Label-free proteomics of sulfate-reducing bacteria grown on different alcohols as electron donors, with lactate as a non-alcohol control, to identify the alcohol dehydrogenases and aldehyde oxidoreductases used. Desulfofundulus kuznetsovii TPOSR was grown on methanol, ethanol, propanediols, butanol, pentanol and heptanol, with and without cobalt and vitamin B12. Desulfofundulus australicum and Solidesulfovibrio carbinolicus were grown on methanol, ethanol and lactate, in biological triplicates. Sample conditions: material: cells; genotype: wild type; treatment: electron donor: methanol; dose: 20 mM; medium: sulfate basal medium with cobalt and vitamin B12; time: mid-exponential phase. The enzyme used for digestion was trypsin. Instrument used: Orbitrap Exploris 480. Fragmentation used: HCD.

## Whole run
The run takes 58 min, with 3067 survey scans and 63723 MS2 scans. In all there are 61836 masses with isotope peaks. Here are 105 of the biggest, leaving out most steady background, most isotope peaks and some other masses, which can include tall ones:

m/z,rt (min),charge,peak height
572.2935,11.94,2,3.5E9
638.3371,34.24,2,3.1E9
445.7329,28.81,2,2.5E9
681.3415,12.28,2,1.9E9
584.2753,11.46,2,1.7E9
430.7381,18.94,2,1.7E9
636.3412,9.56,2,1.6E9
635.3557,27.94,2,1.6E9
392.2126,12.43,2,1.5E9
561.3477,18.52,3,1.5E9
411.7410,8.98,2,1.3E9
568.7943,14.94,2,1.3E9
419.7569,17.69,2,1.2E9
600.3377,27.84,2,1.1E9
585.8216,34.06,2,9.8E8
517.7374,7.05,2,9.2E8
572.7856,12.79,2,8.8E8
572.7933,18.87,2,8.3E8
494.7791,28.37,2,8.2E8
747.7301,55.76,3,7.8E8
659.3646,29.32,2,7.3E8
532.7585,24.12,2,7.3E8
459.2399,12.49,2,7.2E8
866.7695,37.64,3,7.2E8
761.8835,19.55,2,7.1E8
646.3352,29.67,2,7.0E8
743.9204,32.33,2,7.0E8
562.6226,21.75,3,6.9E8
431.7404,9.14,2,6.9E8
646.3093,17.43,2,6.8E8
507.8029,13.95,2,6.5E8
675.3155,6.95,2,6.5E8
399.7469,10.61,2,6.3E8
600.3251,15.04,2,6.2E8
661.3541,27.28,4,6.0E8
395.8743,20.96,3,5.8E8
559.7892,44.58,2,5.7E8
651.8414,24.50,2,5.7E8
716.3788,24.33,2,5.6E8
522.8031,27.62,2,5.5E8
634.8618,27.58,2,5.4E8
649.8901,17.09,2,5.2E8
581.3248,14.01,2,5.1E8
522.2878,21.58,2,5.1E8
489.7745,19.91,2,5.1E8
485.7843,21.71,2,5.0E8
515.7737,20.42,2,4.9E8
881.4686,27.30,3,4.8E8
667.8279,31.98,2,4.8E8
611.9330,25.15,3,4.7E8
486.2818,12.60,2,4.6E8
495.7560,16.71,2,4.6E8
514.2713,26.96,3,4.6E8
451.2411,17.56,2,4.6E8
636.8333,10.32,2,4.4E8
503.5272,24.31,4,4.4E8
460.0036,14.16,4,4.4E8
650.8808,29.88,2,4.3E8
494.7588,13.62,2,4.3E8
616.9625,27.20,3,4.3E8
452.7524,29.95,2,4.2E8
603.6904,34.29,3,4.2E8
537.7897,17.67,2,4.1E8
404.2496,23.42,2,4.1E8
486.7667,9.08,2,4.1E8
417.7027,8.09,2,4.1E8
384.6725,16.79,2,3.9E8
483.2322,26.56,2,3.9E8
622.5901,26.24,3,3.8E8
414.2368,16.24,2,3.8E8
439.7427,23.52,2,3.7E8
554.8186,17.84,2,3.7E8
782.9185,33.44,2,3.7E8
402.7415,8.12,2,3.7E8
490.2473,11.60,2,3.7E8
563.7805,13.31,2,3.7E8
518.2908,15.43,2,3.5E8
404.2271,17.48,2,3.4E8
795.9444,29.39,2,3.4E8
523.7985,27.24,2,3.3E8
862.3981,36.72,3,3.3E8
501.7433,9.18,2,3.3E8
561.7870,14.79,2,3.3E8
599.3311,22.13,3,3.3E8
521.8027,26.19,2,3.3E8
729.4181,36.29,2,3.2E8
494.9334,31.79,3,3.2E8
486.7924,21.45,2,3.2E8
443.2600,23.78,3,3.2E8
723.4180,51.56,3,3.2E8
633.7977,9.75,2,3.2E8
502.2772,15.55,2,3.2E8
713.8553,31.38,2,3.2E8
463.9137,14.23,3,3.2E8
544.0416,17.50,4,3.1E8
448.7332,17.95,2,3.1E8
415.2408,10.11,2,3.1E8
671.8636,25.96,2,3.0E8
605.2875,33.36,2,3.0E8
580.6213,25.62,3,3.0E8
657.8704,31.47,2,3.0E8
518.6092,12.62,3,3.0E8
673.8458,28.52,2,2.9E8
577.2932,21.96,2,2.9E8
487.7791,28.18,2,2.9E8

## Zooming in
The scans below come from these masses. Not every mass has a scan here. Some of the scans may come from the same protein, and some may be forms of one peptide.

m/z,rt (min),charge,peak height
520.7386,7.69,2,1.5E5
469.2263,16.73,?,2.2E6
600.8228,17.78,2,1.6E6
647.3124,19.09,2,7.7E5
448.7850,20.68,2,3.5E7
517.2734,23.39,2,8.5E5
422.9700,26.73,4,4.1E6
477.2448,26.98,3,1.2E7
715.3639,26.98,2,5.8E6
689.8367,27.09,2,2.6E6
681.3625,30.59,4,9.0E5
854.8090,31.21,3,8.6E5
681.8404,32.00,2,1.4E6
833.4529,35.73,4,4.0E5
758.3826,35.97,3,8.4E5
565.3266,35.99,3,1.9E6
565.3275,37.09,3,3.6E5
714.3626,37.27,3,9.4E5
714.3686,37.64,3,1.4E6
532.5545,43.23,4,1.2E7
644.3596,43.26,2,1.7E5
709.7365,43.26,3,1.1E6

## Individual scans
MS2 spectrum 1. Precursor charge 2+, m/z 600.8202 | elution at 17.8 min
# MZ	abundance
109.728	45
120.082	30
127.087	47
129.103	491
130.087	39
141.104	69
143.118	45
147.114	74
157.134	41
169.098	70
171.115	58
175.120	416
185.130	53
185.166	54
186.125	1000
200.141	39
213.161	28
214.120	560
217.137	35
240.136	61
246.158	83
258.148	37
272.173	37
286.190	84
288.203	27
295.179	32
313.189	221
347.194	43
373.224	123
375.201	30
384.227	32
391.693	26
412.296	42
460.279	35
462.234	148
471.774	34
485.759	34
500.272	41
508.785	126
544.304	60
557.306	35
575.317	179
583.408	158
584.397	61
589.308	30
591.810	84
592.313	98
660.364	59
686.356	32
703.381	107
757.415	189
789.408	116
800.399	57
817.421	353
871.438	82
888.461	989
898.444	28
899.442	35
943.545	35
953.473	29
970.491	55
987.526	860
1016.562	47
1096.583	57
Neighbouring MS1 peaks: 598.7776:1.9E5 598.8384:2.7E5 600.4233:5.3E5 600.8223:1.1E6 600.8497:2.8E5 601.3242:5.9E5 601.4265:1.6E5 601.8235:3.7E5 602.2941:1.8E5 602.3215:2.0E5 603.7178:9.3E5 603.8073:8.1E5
First choice: NVVANQLSEAR 0.90
Source protein: HlyD family type I secretion periplasmic adaptor subunit (C3Y92_14320, A0A4P6HM91, Solidesulfovibrio carbinolicus)
Ions assigned: {"int(VA-CO)": 143.118, "int(VA)": 171.115, "y1": 175.120, "a2": 186.125, "b2": 214.120, "y2": 246.158, "b3-H2O": 295.179, "b3": 313.189, "y3": 375.201, "b4": 384.227, "y4": 462.234, "y9-NH3(2+)": 485.759, "y5-H2O": 557.306, "y5": 575.317, "parent-NH3(2+)": 592.313, "y6-NH3": 686.356, "y6": 703.381, "y7-NH3": 800.399, "y7": 817.421, "y8-NH3": 871.438, "y8": 888.461, "y9": 987.526}
Further peaks fit a co-eluting peptide: LAKVEAELAEK (2+, m/z 600.85): y1 147.114, b2 185.130, y3 347.194, b4 412.296, y4 460.279, y6 660.364, y7 789.408

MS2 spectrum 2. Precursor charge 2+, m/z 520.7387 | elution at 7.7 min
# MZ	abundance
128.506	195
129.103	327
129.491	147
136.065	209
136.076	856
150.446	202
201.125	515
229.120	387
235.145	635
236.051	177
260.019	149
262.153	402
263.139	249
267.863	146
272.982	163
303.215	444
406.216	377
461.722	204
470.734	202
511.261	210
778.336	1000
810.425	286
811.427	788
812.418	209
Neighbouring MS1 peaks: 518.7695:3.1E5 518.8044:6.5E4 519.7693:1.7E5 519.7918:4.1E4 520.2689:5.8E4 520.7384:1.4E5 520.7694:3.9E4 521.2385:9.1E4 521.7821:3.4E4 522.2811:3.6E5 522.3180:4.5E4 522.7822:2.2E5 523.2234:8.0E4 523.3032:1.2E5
First choice: VYEQGSDSR 0.90
Source protein: HlyD family type I secretion periplasmic adaptor subunit (C3Y92_14320, A0A4P6HM91, Solidesulfovibrio carbinolicus)
Ions assigned: {"imm. Y": 136.076, "a2": 235.145, "y2": 262.153, "b2": 263.139, "y7": 778.336}

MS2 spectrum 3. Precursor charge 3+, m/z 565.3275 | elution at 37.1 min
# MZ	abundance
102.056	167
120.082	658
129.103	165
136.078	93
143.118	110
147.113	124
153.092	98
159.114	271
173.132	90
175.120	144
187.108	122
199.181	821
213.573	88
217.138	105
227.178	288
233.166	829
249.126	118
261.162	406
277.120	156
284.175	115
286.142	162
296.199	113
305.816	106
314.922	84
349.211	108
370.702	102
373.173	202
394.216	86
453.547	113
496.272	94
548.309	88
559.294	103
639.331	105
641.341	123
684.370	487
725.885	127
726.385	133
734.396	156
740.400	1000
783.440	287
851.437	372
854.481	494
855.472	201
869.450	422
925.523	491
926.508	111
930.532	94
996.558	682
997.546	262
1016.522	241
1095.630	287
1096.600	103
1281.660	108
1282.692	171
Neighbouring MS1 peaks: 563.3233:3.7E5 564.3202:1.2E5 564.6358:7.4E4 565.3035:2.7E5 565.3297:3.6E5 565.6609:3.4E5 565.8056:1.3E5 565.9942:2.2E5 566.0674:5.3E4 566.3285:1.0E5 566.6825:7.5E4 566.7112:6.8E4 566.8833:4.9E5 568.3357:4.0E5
First choice: ILSVGEVAAAVTVEAHK 0.99
Source protein: Large ribosomal subunit protein uL15 (rplO, A0A4P6HP19, Solidesulfovibrio carbinolicus)
Ions assigned: {"imm. E": 102.056, "y1-H2O": 129.103, "y1": 147.113, "a2": 199.181, "b2": 227.178, "y2": 284.175, "int(VGE)": 286.142, "b3-H2O": 296.199, "int(SVGE)": 373.173, "y11(2+)": 548.309, "y13(2+)": 641.341, "y6": 684.370, "y15-NH3(2+)": 725.885, "y15-NH3(2+) iso1": 726.385, "y15(2+)": 734.396, "y7": 783.440, "y8": 854.481, "y9": 925.523, "y10": 996.558, "y11": 1095.630, "y13": 1281.660}

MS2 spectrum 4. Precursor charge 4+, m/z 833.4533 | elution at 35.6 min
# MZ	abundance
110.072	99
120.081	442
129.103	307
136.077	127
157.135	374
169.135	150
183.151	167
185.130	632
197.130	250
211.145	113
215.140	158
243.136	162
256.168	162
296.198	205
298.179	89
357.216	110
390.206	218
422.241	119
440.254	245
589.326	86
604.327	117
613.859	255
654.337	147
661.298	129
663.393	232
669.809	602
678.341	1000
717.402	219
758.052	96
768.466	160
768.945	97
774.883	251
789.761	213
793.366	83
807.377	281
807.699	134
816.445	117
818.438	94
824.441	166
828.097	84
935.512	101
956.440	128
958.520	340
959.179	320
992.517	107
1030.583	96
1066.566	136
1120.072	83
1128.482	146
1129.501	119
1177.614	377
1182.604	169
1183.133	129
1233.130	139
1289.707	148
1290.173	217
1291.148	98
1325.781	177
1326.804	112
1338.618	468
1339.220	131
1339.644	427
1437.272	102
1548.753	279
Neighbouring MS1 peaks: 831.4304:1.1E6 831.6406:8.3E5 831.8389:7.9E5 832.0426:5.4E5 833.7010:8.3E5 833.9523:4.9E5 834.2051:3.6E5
First choice: LAATTPVVITPTRPAGHVPLPLGDYDPGYWR 0.90
Source protein: Pyruvate formate lyase-activating protein (C3Y92_14165, A0A4P6HNS1, Solidesulfovibrio carbinolicus)
Ions assigned: {"imm. H": 110.072, "imm. Y": 136.077, "a2": 157.135, "int(PV-CO)": 169.135, "int(PL-CO)": 183.151, "b2": 185.130, "int(PV)": 197.130, "int(PL)": 211.145, "int(IT)": 215.140, "b3": 256.168, "int(PVV)": 296.198, "int(TPV)": 298.179, "b4": 357.216, "b5-H2O": 440.254, "y11-NH3(2+)": 661.298, "y11(2+)": 669.809, "y5": 678.341, "y13(2+)": 774.883, "y6": 793.366, "y7": 956.440, "y26(3+)": 958.520, "y9": 1128.482, "y21(2+)": 1182.604, "y22(2+)": 1233.130, "y11": 1338.618, "y24(2+)": 1339.220, "y26(2+)": 1437.272, "y13": 1548.753}

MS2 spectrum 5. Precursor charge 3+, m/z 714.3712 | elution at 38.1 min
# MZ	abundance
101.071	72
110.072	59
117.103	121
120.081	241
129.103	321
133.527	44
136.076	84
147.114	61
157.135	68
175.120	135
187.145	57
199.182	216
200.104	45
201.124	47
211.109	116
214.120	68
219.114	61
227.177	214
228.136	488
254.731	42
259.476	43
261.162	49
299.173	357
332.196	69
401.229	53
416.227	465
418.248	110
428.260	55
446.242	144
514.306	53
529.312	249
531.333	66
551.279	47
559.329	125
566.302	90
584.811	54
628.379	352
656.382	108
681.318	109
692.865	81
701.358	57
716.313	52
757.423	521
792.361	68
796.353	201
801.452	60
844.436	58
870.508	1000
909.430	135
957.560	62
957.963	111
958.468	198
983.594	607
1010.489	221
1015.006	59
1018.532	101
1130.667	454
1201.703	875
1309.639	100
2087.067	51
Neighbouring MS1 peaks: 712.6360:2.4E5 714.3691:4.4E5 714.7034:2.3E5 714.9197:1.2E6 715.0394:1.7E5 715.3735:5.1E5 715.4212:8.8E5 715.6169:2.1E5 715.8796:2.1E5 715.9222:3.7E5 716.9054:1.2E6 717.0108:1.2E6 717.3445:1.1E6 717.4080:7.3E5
First choice: LLASFDGKDAITLDDIYDR 0.99
Source protein: Large ribosomal subunit protein uL15 (rplO, A0A4P6HP19, Solidesulfovibrio carbinolicus)
Ions assigned: {"imm. F": 120.081, "imm. Y": 136.076, "y1": 175.120, "a2": 199.182, "b2": 227.177, "b5-H2O": 514.306, "y4": 566.302, "y5": 681.318, "y6": 796.353, "y7": 909.430, "y17(2+)": 957.963, "y17(2+) iso1": 958.468, "y8": 1010.489, "b10": 1018.532, "y11": 1309.639}
Further peaks fit a co-eluting peptide: VQAFIIEVLPSGR (2+, m/z 714.92): b2 228.136, b3 299.173, y4 416.227, b4 446.242, y5 529.312, b5 559.329, y6 628.379, y7 757.423, b7 801.452, y8 870.508, y9 983.594, y10 1130.667, y11 1201.703

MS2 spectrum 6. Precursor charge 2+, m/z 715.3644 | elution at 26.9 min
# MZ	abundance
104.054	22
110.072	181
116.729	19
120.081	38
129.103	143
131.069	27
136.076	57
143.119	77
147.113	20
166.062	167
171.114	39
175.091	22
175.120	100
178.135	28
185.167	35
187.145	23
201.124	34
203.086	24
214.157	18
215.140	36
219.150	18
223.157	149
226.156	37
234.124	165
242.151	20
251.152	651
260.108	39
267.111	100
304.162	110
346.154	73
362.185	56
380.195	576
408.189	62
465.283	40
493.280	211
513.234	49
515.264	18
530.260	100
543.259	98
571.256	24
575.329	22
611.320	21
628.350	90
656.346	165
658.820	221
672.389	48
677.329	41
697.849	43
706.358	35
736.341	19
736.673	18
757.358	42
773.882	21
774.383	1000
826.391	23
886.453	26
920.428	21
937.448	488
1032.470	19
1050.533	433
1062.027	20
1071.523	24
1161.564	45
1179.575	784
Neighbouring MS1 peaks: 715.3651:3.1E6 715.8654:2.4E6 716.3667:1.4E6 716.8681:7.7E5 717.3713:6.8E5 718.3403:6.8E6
First choice: LHELYPFPEER 0.99
Source protein: Large ribosomal subunit protein uL15 (rplO, A0A4P6HP19, Solidesulfovibrio carbinolicus)
Ions assigned: {"imm. H": 110.072, "imm. F": 120.081, "imm. Y": 136.076, "y1": 175.120, "a2": 223.157, "b2": 251.152, "int(HE)": 267.111, "y2": 304.162, "b3-H2O": 362.185, "b3": 380.195, "a4": 465.283, "b4": 493.280, "y4-NH3": 513.234, "y4": 530.260, "int(HELY)": 543.259, "a5": 628.350, "b5": 656.346, "y10(2+)": 658.820, "y5": 677.329, "parent-H2O(2+)": 706.358, "y6-NH3": 757.358, "y6": 774.383, "y7-NH3": 920.428, "y7": 937.448, "y8": 1050.533, "y9-H2O": 1161.564, "y9": 1179.575}

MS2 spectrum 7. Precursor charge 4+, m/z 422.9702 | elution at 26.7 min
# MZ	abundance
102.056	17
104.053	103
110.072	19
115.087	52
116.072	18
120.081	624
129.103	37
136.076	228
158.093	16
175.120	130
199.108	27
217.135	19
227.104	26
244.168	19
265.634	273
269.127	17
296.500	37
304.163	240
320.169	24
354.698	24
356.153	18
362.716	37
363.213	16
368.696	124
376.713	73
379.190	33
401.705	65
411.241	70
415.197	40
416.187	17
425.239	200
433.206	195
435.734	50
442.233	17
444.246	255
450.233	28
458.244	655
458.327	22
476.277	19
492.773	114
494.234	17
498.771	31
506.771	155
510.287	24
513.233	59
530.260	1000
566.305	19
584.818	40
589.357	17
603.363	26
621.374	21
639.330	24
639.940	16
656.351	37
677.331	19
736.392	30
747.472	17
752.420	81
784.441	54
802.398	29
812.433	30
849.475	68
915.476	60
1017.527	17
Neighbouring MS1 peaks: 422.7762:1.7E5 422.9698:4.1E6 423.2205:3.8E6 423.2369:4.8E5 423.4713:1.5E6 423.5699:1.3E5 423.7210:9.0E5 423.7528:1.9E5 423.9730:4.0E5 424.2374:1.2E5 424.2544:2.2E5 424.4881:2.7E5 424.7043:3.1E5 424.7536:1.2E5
Compared with scan 6, this peptide measures about 259.14 Da heavier. The peaks in common include that scan's y1, y2, y4 and y5. Moved by the same mass: scan 6's b2 to 510.287 (b4 here), b3 to 639.330 (b5 here), b4 to 752.420 (b6 here), b5 to 915.476 (b7 here).
First choice: MKLHELYPFPEER 0.99
Source protein: Large ribosomal subunit protein uL15 (rplO, A0A4P6HP19, Solidesulfovibrio carbinolicus)
Ions assigned: {"imm. E": 102.056, "imm. M": 104.053, "imm. H": 110.072, "imm. F": 120.081, "imm. Y": 136.076, "y1-NH3": 158.093, "y1": 175.120, "int(PE-CO)": 199.108, "int(PE)": 227.104, "y4(2+)": 265.634, "y2": 304.163, "b5(2+)": 320.169, "b6(2+)": 376.713, "y3-H2O": 415.197, "y3": 433.206, "b7(2+)": 458.244, "b8(2+)": 506.771, "b4": 510.287, "y4-NH3": 513.233, "y4": 530.260, "b5": 639.330, "y5": 677.331, "b6": 752.420, "b7": 915.476}

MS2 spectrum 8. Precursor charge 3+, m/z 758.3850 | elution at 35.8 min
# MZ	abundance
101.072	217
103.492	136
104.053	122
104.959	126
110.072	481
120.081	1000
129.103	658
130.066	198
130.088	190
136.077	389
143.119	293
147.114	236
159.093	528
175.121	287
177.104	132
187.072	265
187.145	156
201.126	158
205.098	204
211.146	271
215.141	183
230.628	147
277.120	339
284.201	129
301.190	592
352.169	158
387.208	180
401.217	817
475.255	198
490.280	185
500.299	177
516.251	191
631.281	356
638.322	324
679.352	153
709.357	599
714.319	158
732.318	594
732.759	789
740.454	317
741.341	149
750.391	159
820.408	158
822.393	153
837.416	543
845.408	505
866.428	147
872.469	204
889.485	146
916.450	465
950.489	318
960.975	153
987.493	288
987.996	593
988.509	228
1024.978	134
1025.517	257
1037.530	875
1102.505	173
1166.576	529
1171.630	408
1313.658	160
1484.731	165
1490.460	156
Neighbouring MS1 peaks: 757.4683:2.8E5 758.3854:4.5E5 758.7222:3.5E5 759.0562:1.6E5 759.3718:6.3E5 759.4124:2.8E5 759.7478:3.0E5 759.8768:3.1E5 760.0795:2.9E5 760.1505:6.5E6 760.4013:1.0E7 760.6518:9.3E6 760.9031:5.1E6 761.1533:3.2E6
First choice: ADLPLAAHPDAVWALTDDPER 0.90
Source protein: Pyruvate formate lyase-activating protein (C3Y92_14165, A0A4P6HNS1, Solidesulfovibrio carbinolicus)
Ions assigned: {"imm. H": 110.072, "imm. W": 159.093, "y1": 175.121, "b2": 187.072, "y3": 401.217, "int(PLAAH)": 490.280, "y4": 516.251, "y5": 631.281, "b13(2+)": 679.352, "y6-H2O": 714.319, "y6": 732.318, "y7": 845.408, "y8": 916.450, "y18(2+)": 987.493, "y18(2+) iso1": 987.996, "y9": 1102.505, "b12": 1171.630, "y13": 1484.731}
Further peaks fit a co-eluting peptide: GFFESLQAYSSPGK (2+, m/z 759.37): y1 147.114, b2 205.098, y3 301.190, b3 352.169, y5 475.255, y6 638.322, y7 709.357, y8 837.416, y10 1037.530, y11 1166.576

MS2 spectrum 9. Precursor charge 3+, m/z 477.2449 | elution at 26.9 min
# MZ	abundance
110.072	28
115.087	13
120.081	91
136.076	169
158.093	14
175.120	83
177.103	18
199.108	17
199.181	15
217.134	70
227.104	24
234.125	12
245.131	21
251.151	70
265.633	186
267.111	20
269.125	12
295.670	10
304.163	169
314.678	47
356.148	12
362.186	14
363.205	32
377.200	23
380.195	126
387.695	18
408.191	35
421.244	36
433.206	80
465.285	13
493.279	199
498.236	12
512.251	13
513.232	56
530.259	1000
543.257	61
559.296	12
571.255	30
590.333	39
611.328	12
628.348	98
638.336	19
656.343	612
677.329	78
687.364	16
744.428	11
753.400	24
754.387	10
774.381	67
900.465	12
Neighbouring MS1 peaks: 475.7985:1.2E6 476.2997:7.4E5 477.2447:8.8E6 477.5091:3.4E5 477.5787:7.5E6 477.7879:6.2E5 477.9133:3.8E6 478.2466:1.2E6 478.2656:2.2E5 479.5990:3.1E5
Same neutral mass as scan 6, in a different charge state and at about the same time. The peaks in common include that scan's b3, b4, b5, y1, y2, y4, y5 and y6.
First choice: LHELYPFPEER 0.99
Source protein: Large ribosomal subunit protein uL15 (rplO, A0A4P6HP19, Solidesulfovibrio carbinolicus)
Ions assigned: {"imm. H": 110.072, "imm. F": 120.081, "imm. Y": 136.076, "y1-NH3": 158.093, "y1": 175.120, "int(PE-CO)": 199.108, "int(PF-CO)": 217.134, "int(PE)": 227.104, "int(PF)": 245.131, "b2": 251.151, "y4(2+)": 265.633, "int(HE)": 267.111, "y2": 304.163, "int(PEE)": 356.148, "b3-H2O": 362.186, "b6(2+)": 377.200, "b3": 380.195, "y6(2+)": 387.695, "int(YPF)": 408.191, "y3": 433.206, "a4": 465.285, "b4": 493.279, "y4-H2O": 512.251, "y4-NH3": 513.232, "y4": 530.259, "int(HELY)": 543.257, "a5": 628.348, "b5-H2O": 638.336, "b5": 656.343, "y5": 677.329, "b6": 753.400, "y6": 774.381, "b7": 900.465}

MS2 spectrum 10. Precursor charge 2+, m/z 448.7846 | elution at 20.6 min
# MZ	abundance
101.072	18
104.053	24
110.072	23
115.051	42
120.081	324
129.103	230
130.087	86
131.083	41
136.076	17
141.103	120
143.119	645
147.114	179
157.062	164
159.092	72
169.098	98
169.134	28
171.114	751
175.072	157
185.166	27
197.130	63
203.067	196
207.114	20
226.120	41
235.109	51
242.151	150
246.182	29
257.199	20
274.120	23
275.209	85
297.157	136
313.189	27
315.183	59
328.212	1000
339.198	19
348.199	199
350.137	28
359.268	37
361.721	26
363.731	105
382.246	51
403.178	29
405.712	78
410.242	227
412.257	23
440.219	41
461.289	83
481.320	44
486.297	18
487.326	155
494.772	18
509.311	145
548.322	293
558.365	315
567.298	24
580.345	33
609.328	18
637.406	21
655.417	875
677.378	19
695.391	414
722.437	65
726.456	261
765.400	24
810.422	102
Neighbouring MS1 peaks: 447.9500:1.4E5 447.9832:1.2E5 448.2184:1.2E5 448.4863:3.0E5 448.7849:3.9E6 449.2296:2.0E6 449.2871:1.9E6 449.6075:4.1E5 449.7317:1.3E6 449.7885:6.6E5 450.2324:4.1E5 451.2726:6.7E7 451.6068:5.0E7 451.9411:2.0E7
First choice: GLAPAGALVK 0.99
Source protein: Large ribosomal subunit protein uL15 (rplO, A0A4P6HP19, Solidesulfovibrio carbinolicus)
Ions assigned: {"y1-H2O": 129.103, "y1-NH3": 130.087, "int(AP-CO)": 141.103, "a2": 143.119, "y1": 147.114, "int(AP)": 169.098, "b2": 171.114, "int(PAG)": 226.120, "b3": 242.151, "y2": 246.182, "int(APAG)": 297.157, "int(AGAL)": 313.189, "y7(2+)": 328.212, "y3": 359.268, "y8(2+)": 363.731, "a5": 382.246, "b5": 410.242, "y5": 487.326, "int(PAGALV)": 509.311, "y6": 558.365, "y7": 655.417, "y8": 726.456}

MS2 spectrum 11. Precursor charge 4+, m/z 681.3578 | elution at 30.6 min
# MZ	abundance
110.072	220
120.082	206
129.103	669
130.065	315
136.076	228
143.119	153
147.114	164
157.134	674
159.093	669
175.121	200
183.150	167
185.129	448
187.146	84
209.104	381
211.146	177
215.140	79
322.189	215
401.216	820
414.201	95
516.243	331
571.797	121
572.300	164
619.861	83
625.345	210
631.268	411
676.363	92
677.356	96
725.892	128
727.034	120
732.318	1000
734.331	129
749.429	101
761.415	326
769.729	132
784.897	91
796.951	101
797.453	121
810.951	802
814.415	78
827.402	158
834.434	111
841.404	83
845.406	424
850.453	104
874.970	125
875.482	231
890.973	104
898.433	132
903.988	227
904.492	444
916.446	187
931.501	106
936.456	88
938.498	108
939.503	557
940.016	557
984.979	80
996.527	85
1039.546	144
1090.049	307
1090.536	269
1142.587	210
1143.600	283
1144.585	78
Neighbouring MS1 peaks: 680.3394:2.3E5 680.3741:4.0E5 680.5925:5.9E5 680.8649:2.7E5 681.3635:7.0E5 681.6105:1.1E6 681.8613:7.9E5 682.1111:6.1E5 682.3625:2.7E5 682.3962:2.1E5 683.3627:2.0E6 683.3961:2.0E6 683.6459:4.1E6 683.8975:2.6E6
Compared with scan 8, this peptide measures about 449.27 Da heavier. The peaks in common include that scan's y1, y3, y4, y5, y6, y7 and y8. Moved by the same mass, divided by the ion's charge: scan 8's b13(2+) to 903.988 (b17(2+) here).
First choice: AHLKADLPLAAHPDAVWALTDDPER 0.99
Source protein: Pyruvate formate lyase-activating protein (C3Y92_14165, A0A4P6HNS1, Solidesulfovibrio carbinolicus)
Ions assigned: {"imm. H": 110.072, "int(LA-CO)": 157.134, "imm. W": 159.093, "y1": 175.121, "int(LP-CO)": 183.150, "int(LA)": 185.129, "int(LT-CO)": 187.146, "b2": 209.104, "int(LP)": 211.146, "int(LT)": 215.140, "b3": 322.189, "y3": 401.216, "y7-H2O(2+)": 414.201, "y4": 516.243, "b12(2+)": 619.861, "y5": 631.268, "b14(2+)": 725.892, "y6": 732.318, "y13-NH3(2+)": 734.331, "b7": 749.429, "b15(2+)": 761.415, "b16(2+)": 810.951, "y7-H2O": 827.402, "y7": 845.406, "y8-H2O": 898.433, "b17(2+)": 903.988, "b17(2+) iso1": 904.492, "y8": 916.446, "b18(2+)": 939.503}

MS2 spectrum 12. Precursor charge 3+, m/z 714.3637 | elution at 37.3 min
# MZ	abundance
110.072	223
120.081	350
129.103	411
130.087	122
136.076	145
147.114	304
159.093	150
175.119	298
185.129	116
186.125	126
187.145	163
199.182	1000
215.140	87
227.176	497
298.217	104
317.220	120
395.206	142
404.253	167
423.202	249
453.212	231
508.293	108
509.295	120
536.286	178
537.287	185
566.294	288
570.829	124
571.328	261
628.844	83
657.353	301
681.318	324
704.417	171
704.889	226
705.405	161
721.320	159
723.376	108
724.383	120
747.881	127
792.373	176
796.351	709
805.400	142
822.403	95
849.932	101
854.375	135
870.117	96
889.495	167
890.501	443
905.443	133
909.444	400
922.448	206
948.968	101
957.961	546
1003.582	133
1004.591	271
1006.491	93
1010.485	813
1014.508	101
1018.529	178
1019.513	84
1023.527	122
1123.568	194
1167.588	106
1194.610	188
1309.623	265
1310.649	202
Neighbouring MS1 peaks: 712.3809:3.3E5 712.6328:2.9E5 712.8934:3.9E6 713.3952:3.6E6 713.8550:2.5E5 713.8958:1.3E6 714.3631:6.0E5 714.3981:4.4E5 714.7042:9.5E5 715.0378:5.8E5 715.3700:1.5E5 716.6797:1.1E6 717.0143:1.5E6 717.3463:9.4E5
The same precursor as scan 5. Shared peaks include scan 5's y1, y4, y5, y6, y7, y8, y11 and y17(2+).
First choice: LLASFDGKDAITLDDIYDR 0.90
Source protein: Large ribosomal subunit protein uL15 (rplO, A0A4P6HP19, Solidesulfovibrio carbinolicus)
Ions assigned: {"imm. F": 120.081, "imm. Y": 136.076, "y1": 175.119, "int(LA)": 185.129, "int(GK)": 186.125, "int(IT-CO)": 187.145, "a2": 199.182, "int(IT)": 215.140, "b2": 227.176, "b3": 298.217, "y3": 453.212, "y4": 566.294, "y5": 681.318, "y13(2+)": 747.881, "y6": 796.351, "y14(2+)": 805.400, "y7": 909.444, "y16(2+)": 922.448, "y17-H2O(2+)": 948.968, "y17(2+)": 957.961, "y8": 1010.485, "y18(2+)": 1014.508, "b10": 1018.529, "y9": 1123.568, "y10": 1194.610, "y11": 1309.623}
Further peaks fit a co-eluting peptide: IGDHIWWISGLK (2+, m/z 712.89): y1 147.114, y3 317.220, y4 404.253, b4 423.202, b5 536.286, y7 889.495

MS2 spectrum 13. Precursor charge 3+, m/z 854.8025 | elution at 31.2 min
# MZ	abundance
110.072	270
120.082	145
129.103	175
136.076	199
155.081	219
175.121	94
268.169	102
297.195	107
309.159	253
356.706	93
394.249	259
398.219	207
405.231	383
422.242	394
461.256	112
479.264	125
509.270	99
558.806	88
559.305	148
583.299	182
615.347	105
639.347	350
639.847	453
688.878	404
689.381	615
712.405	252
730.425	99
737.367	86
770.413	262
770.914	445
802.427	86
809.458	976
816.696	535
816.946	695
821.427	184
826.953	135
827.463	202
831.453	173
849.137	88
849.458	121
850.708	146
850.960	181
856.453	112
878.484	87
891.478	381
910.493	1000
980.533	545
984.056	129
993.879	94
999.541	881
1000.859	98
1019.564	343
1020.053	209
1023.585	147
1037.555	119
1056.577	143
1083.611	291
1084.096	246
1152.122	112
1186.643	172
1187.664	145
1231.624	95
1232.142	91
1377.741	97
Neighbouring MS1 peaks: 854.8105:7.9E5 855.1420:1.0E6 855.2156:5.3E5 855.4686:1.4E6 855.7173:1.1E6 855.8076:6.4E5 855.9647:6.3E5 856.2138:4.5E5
First choice: FLHQAGGRPEALVYLTPPPELTR 0.90
Source protein: Pyruvate formate lyase-activating protein (C3Y92_14165, A0A4P6HNS1, Solidesulfovibrio carbinolicus)
Ions assigned: {"imm. H": 110.072, "imm. F": 120.082, "imm. Y": 136.076, "y1": 175.121, "y6(2+)": 356.706, "b3": 398.219, "y7(2+)": 405.231, "y5": 615.347, "b12(2+)": 639.347, "b12(2+) iso1": 639.847, "b13(2+)": 688.878, "b13(2+) iso1": 689.381, "y6": 712.405, "b14(2+)": 770.413, "b14(2+) iso1": 770.914, "y7": 809.458, "b15(2+)": 826.953, "parent-NH3(3+)": 849.137, "b8-H2O": 849.458, "y8": 910.493, "y9": 1023.585, "y10": 1186.643}

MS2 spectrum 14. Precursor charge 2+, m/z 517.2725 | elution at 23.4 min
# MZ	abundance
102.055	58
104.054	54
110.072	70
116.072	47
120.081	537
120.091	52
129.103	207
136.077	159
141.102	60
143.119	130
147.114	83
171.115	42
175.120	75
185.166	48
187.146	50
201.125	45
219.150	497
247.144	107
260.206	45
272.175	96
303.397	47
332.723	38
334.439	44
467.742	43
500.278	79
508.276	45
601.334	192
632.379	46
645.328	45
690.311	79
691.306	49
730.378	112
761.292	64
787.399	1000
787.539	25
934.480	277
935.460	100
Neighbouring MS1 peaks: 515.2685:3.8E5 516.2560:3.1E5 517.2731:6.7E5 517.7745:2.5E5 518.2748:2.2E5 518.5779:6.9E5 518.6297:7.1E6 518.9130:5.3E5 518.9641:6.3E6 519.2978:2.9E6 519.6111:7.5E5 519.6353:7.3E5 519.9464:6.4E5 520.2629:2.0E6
First choice: VFGESIREP 0.98
Source protein: HlyD family type I secretion periplasmic adaptor subunit (C3Y92_14320, A0A4P6HM91, Solidesulfovibrio carbinolicus)
Ions assigned: {"imm. E": 102.055, "y1": 116.072, "imm. F": 120.081, "int(SI)": 201.125, "a2": 219.150, "b2": 247.144, "y8(2+)": 467.742, "parent-H2O(2+)": 508.276, "y5": 601.334, "y6": 730.378, "y7": 787.399, "y8": 934.480}

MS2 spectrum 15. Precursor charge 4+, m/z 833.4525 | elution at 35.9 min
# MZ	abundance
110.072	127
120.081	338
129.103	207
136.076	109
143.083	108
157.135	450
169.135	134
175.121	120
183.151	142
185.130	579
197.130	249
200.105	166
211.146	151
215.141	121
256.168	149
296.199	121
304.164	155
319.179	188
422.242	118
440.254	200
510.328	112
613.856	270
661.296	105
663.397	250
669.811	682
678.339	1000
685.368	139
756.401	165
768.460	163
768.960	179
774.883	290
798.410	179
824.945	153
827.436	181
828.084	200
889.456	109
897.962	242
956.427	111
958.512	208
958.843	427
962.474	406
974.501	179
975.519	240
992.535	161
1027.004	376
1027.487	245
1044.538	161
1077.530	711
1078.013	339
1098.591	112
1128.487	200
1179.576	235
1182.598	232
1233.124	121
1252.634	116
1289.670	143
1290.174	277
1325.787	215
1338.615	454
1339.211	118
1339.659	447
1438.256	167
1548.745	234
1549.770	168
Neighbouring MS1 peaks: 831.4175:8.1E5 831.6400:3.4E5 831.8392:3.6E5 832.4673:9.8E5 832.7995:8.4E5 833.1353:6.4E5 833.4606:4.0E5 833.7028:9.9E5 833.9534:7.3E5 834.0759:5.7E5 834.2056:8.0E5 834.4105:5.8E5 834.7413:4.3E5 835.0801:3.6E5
The same precursor as scan 4 and at about the same time. The peaks in common include scan 4's y11, y11(2+), y13, y13(2+), y21(2+), y22(2+), y24(2+) and y26(3+).
First choice: LAATTPVVITPTRPAGHVPLPLGDYDPGYWR 0.90
Source protein: Pyruvate formate lyase-activating protein (C3Y92_14165, A0A4P6HNS1, Solidesulfovibrio carbinolicus)
Ions assigned: {"imm. H": 110.072, "imm. Y": 136.076, "a2": 157.135, "y1": 175.121, "b2": 185.130, "b3": 256.168, "int(PVV)": 296.199, "b5-H2O": 440.254, "int(PVVIT)": 510.328, "y11-NH3(2+)": 661.296, "y11(2+)": 669.811, "y5": 678.339, "y13(2+)": 774.883, "y7": 956.427, "y26(3+)": 958.512, "y26(3+) iso1": 958.843, "y9": 1128.487, "y21(2+)": 1182.598, "y22(2+)": 1233.124, "y23(2+)": 1289.670, "y23(2+) iso1": 1290.174, "y11": 1338.615, "y24(2+)": 1339.211, "y13": 1548.745}

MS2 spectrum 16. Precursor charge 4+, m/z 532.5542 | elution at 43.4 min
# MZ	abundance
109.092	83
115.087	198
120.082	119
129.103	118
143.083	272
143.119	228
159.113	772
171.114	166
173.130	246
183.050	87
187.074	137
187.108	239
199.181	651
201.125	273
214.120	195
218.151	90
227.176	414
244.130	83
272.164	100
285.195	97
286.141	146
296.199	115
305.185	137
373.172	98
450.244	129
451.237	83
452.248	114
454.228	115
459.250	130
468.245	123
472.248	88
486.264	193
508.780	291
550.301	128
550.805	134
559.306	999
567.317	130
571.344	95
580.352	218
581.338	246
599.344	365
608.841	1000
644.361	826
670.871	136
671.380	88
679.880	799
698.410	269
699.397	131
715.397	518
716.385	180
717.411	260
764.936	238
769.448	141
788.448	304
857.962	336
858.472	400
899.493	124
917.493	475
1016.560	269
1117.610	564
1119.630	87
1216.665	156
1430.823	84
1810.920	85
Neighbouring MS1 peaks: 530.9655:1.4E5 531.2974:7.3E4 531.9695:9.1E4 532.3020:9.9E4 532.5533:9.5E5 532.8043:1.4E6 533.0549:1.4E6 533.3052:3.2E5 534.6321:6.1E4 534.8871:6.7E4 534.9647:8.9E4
Relative to scan 3, the neutral mass is about 433.23 Da heavier. The peaks in common include that scan's b2. Shifted by that mass, divided by the ion's charge: scan 3's y1 to 580.352 (y5 here), y2 to 717.411 (y6 here), y6 to 1117.610 (y10 here), y7 to 1216.665 (y11 here), y11(2+) to 764.936 (y15(2+) here).
First choice: ILSVGEVAAAVTVEAHKFSAK 0.99
Source protein: Large ribosomal subunit protein uL15 (rplO, A0A4P6HP19, Solidesulfovibrio carbinolicus)
Ions assigned: {"int(AA-CO)": 115.087, "imm. F": 120.082, "y1-H2O": 129.103, "int(AA)": 143.083, "int(VA-CO)": 143.119, "int(SV-CO)": 159.113, "int(VA)": 171.114, "int(GE)": 187.074, "int(SV)": 187.108, "a2": 199.181, "y2-NH3": 201.125, "int(AAA)": 214.120, "y2": 218.151, "b2": 227.176, "int(SVG)": 244.130, "int(AVT)": 272.164, "int(VGE)": 286.141, "b3-H2O": 296.199, "y3": 305.185, "int(SVGE)": 373.172, "y8-H2O(2+)": 450.244, "y4": 452.248, "y8(2+)": 459.250, "y9(2+)": 508.780, "y10-H2O(2+)": 550.301, "y10-H2O(2+) iso1": 550.805, "y10(2+)": 559.306, "a6": 571.344, "y5": 580.352, "b6-H2O": 581.338, "b6": 599.344, "y11(2+)": 608.841, "y12(2+)": 644.361, "y13-H2O(2+)": 670.871, "y13(2+)": 679.880, "b7": 698.410, "y6-H2O": 699.397, "y14(2+)": 715.397, "y6": 717.411, "y15(2+)": 764.936, "b8": 769.448, "y7": 788.448, "y17(2+)": 857.962, "y8-H2O": 899.493, "y8": 917.493, "y9": 1016.560, "y10": 1117.610, "y11": 1216.665}

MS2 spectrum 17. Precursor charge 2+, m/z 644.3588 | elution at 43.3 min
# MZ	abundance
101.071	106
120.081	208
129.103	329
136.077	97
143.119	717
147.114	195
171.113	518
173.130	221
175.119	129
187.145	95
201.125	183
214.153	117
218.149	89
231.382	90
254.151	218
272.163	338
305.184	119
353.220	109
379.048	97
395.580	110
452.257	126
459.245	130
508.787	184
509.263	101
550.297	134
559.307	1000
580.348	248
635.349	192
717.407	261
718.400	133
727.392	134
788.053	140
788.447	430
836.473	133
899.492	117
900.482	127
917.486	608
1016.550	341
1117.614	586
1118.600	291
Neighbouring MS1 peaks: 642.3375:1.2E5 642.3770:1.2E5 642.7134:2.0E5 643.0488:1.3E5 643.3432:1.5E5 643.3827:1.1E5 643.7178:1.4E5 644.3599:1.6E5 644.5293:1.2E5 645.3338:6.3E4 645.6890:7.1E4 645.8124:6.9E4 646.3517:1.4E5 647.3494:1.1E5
Against scan 16, this peptide measures about 839.48 Da lighter. The peaks in common include scan 16's y6, y7, y8, y8(2+), y9, y9(2+), y10 and y10(2+).
First choice: AVTVEAHKFSAK 0.99
Source protein: Large ribosomal subunit protein uL15 (rplO, A0A4P6HP19, Solidesulfovibrio carbinolicus)
Ions assigned: {"imm. F": 120.081, "y1-H2O": 129.103, "a2": 143.119, "y1": 147.114, "b2": 171.113, "y2-NH3": 201.125, "y2": 218.149, "b3-H2O": 254.151, "b3": 272.163, "y3": 305.184, "b4-H2O": 353.220, "y4": 452.257, "y8(2+)": 459.245, "y9(2+)": 508.787, "y10-H2O(2+)": 550.297, "y10(2+)": 559.307, "y5": 580.348, "parent-H2O(2+)": 635.349, "y6": 717.407, "y7": 788.447, "b8": 836.473, "y8-H2O": 899.492, "y8": 917.486, "y9": 1016.550, "y10": 1117.614}

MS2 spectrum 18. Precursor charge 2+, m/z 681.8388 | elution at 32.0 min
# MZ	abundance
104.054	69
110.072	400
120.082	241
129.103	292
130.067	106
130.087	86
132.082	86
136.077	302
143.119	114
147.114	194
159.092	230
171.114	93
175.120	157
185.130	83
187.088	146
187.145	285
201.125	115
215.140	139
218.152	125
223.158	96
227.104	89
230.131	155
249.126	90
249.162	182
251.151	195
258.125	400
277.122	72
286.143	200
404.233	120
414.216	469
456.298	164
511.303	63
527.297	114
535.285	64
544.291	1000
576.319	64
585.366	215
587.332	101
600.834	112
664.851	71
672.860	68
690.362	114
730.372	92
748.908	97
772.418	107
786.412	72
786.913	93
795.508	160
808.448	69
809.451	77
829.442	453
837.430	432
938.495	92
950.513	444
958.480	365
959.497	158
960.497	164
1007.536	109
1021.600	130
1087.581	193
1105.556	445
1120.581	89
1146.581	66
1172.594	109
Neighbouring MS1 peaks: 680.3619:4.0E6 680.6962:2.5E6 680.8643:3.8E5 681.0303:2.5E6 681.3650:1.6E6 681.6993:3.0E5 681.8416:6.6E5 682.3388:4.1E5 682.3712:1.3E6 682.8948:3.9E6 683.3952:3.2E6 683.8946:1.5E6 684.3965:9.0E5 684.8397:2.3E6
First choice: AWFEGGQMPIAR 0.99
Source protein: Large ribosomal subunit protein uL15 (rplO, A0A4P6HP19, Solidesulfovibrio carbinolicus)
Ions assigned: {"imm. M": 104.054, "imm. F": 120.082, "imm. W": 159.092, "y1": 175.120, "a2": 230.131, "b2": 258.125, "y4": 456.298, "y5": 587.332, "y7": 772.418, "y8": 829.442, "y9": 958.480, "y10": 1105.556}
Further peaks fit a co-eluting peptide: YLHLFNTAWAK (2+, m/z 682.37): y1 147.114, y2 218.152, y3 404.233, b3 414.216, b4 527.297, y5 576.319, y6 690.362, y7 837.430, y8 950.513, b8 960.497, y9 1087.581, b9 1146.581

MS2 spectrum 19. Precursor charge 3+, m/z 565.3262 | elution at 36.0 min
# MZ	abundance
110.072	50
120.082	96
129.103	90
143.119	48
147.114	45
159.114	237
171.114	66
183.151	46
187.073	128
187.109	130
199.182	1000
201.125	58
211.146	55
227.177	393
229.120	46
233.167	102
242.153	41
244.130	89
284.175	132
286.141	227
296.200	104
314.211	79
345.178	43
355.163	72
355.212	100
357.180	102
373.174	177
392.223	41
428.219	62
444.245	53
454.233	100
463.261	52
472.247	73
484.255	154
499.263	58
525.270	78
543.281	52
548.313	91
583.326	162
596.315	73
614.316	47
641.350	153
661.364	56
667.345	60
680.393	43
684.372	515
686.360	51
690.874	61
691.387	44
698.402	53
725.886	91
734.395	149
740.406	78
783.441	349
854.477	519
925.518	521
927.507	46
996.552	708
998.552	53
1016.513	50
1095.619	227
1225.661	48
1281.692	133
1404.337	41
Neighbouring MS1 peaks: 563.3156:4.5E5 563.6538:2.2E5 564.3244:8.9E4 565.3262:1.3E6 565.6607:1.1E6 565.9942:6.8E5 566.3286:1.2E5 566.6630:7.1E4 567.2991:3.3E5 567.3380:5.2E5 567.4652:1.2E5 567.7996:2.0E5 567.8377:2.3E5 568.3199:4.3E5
Same precursor as scan 3. Shared peaks include scan 3's y7, y8, y9, y10, y11, y11(2+), y13(2+) and y15(2+).
First choice: ILSVGEVAAAVTVEAHK 0.99
Source protein: Large ribosomal subunit protein uL15 (rplO, A0A4P6HP19, Solidesulfovibrio carbinolicus)
Ions assigned: {"imm. H": 110.072, "y1-H2O": 129.103, "int(VA-CO)": 143.119, "y1": 147.114, "int(SV-CO)": 159.114, "int(VA)": 171.114, "int(GE)": 187.073, "int(SV)": 187.109, "a2": 199.182, "int(LS)": 201.125, "b2": 227.177, "int(EV)": 229.120, "int(VAA)": 242.153, "int(SVG)": 244.130, "y2": 284.175, "int(VGE)": 286.141, "b3-H2O": 296.200, "b3": 314.211, "y3": 355.212, "int(GEVA)": 357.180, "int(SVGE)": 373.174, "y7(2+)": 392.223, "y9(2+)": 463.261, "y4": 484.255, "y11(2+)": 548.313, "y5": 583.326, "y13(2+)": 641.350, "y6-NH3": 667.345, "b7-H2O": 680.393, "y6": 684.372, "y14(2+)": 690.874, "b7": 698.402, "y15-NH3(2+)": 725.886, "y15(2+)": 734.395, "y7": 783.441, "y8": 854.477, "y9": 925.518, "y10": 996.552, "y11": 1095.619, "y13": 1281.692}

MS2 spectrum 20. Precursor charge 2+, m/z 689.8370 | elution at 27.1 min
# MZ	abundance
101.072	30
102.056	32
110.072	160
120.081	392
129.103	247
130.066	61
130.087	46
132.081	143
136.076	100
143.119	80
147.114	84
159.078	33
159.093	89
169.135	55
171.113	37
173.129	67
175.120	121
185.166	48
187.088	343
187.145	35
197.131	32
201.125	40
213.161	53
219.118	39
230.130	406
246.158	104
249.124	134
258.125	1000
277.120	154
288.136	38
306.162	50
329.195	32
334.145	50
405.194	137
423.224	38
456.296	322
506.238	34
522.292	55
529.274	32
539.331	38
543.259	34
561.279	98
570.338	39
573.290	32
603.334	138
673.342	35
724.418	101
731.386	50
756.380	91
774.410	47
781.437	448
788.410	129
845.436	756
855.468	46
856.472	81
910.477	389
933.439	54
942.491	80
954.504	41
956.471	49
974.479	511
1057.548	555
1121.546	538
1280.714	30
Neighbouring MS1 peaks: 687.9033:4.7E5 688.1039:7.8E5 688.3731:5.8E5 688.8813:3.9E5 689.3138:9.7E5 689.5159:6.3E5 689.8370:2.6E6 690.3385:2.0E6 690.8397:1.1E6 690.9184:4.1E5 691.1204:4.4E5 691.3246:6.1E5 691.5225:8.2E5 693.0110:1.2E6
Compared with scan 18, the neutral mass is about 16.00 Da heavier. Recurring here: scan 18's b2, y1 and y4. Moved by the same mass: scan 18's y5 to 603.334, y7 to 788.410, y8 to 845.436, y9 to 974.479, y10 to 1121.546.
First choice: AWFEGGQM[+15.9949]PIAR 0.99
Source protein: Large ribosomal subunit protein uL15 (rplO, A0A4P6HP19, Solidesulfovibrio carbinolicus)
Ions assigned: {"imm. Q": 101.072, "imm. E": 102.056, "imm. F": 120.081, "imm. W": 159.093, "y1": 175.120, "a2": 230.130, "y2": 246.158, "int(FE-CO)": 249.124, "b2": 258.125, "int(FE)": 277.120, "b3": 405.194, "y8(2+)": 423.224, "y4": 456.296, "y5-CH4SO": 539.331, "y10(2+)": 561.279, "y5": 603.334, "y7-CH4SO": 724.418, "y6": 731.386, "y8-CH4SO": 781.437, "y7": 788.410, "y8": 845.436, "y9-CH4SO": 910.477, "y9-H2O": 956.471, "y9": 974.479, "y10-CH4SO": 1057.548, "y10": 1121.546}

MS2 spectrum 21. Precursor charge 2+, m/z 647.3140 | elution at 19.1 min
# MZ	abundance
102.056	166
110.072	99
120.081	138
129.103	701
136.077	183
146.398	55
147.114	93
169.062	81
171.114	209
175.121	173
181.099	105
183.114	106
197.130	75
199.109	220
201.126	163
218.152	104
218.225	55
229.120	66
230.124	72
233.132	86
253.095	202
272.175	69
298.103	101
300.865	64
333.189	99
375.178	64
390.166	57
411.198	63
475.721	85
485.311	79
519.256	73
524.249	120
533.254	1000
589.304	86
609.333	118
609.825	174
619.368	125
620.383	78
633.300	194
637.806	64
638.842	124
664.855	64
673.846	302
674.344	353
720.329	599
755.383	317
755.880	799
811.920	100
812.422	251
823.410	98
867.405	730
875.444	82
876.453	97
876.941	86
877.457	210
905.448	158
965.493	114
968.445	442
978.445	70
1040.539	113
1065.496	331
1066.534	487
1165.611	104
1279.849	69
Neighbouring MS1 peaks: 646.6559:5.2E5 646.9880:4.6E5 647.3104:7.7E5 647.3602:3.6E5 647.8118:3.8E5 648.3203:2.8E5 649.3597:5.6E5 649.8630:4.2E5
First choice: LDPTFSNADASR 0.99
Source protein: HlyD family type I secretion periplasmic adaptor subunit (C3Y92_14320, A0A4P6HM91, Solidesulfovibrio carbinolicus)
Ions assigned: {"imm. F": 120.081, "y1": 175.121, "a2": 201.126, "b2": 229.120, "y3": 333.189, "y9-H2O(2+)": 475.721, "y5": 519.256, "y10-H2O(2+)": 524.249, "y10(2+)": 533.254, "y6": 633.300, "y7": 720.329, "y8": 867.405, "y9": 968.445, "y10": 1065.496}

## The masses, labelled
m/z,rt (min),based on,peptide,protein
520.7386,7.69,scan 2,VYEQGSDSR,HlyD family type I secretion periplasmic adaptor subunit (A0A4P6HM91)
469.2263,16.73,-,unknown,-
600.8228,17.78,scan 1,NVVANQLSEAR,HlyD family type I secretion periplasmic adaptor subunit (A0A4P6HM91)
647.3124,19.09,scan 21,LDPTFSNADASR,HlyD family type I secretion periplasmic adaptor subunit (A0A4P6HM91)
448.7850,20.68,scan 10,GLAPAGALVK,rplO
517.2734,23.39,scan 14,VFGESIREP,HlyD family type I secretion periplasmic adaptor subunit (A0A4P6HM91)
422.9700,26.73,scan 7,MKLHELYPFPEER,rplO
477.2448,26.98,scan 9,LHELYPFPEER,rplO
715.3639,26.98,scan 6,LHELYPFPEER,rplO
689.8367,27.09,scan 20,AWFEGGQM[+15.9949]PIAR,rplO
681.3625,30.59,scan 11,AHLKADLPLAAHPDAVWALTDDPER,Pyruvate formate lyase-activating protein (A0A4P6HNS1)
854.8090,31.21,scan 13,FLHQAGGRPEALVYLTPPPELTR,Pyruvate formate lyase-activating protein (A0A4P6HNS1)
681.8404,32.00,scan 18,AWFEGGQMPIAR,rplO
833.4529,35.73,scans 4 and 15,LAATTPVVITPTRPAGHVPLPLGDYDPGYWR,Pyruvate formate lyase-activating protein (A0A4P6HNS1)
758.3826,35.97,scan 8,ADLPLAAHPDAVWALTDDPER,Pyruvate formate lyase-activating protein (A0A4P6HNS1)
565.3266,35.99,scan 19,ILSVGEVAAAVTVEAHK,rplO
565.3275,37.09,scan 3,ILSVGEVAAAVTVEAHK,rplO
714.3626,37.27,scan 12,LLASFDGKDAITLDDIYDR,rplO
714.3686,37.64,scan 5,LLASFDGKDAITLDDIYDR,rplO
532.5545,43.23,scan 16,ILSVGEVAAAVTVEAHKFSAK,rplO
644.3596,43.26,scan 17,AVTVEAHKFSAK,rplO
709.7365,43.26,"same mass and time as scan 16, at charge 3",ILSVGEVAAAVTVEAHKFSAK,rplO

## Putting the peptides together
- Scans 1, 2, 14 and 21: 4 peptides of HlyD family type I secretion periplasmic adaptor subunit (C3Y92_14320, A0A4P6HM91, Solidesulfovibrio carbinolicus). These scans cover residues 107-118, 212-220, 267-277 and 443-451 of its 451 residues.
- Scans 3, 5, 6, 7, 9, 10, 12, 16, 17, 18, 19 and 20: 8 peptides of Large ribosomal subunit protein uL15 (rplO, A0A4P6HP19, Solidesulfovibrio carbinolicus). These scans cover residues 1-13, 48-59 and 83-132 of its 159 residues.
- Scans 4, 8, 11, 13 and 15: 4 peptides of Pyruvate formate lyase-activating protein (C3Y92_14165, A0A4P6HNS1, Solidesulfovibrio carbinolicus). These scans cover residues 73-128 and 168-190 of its 349 residues.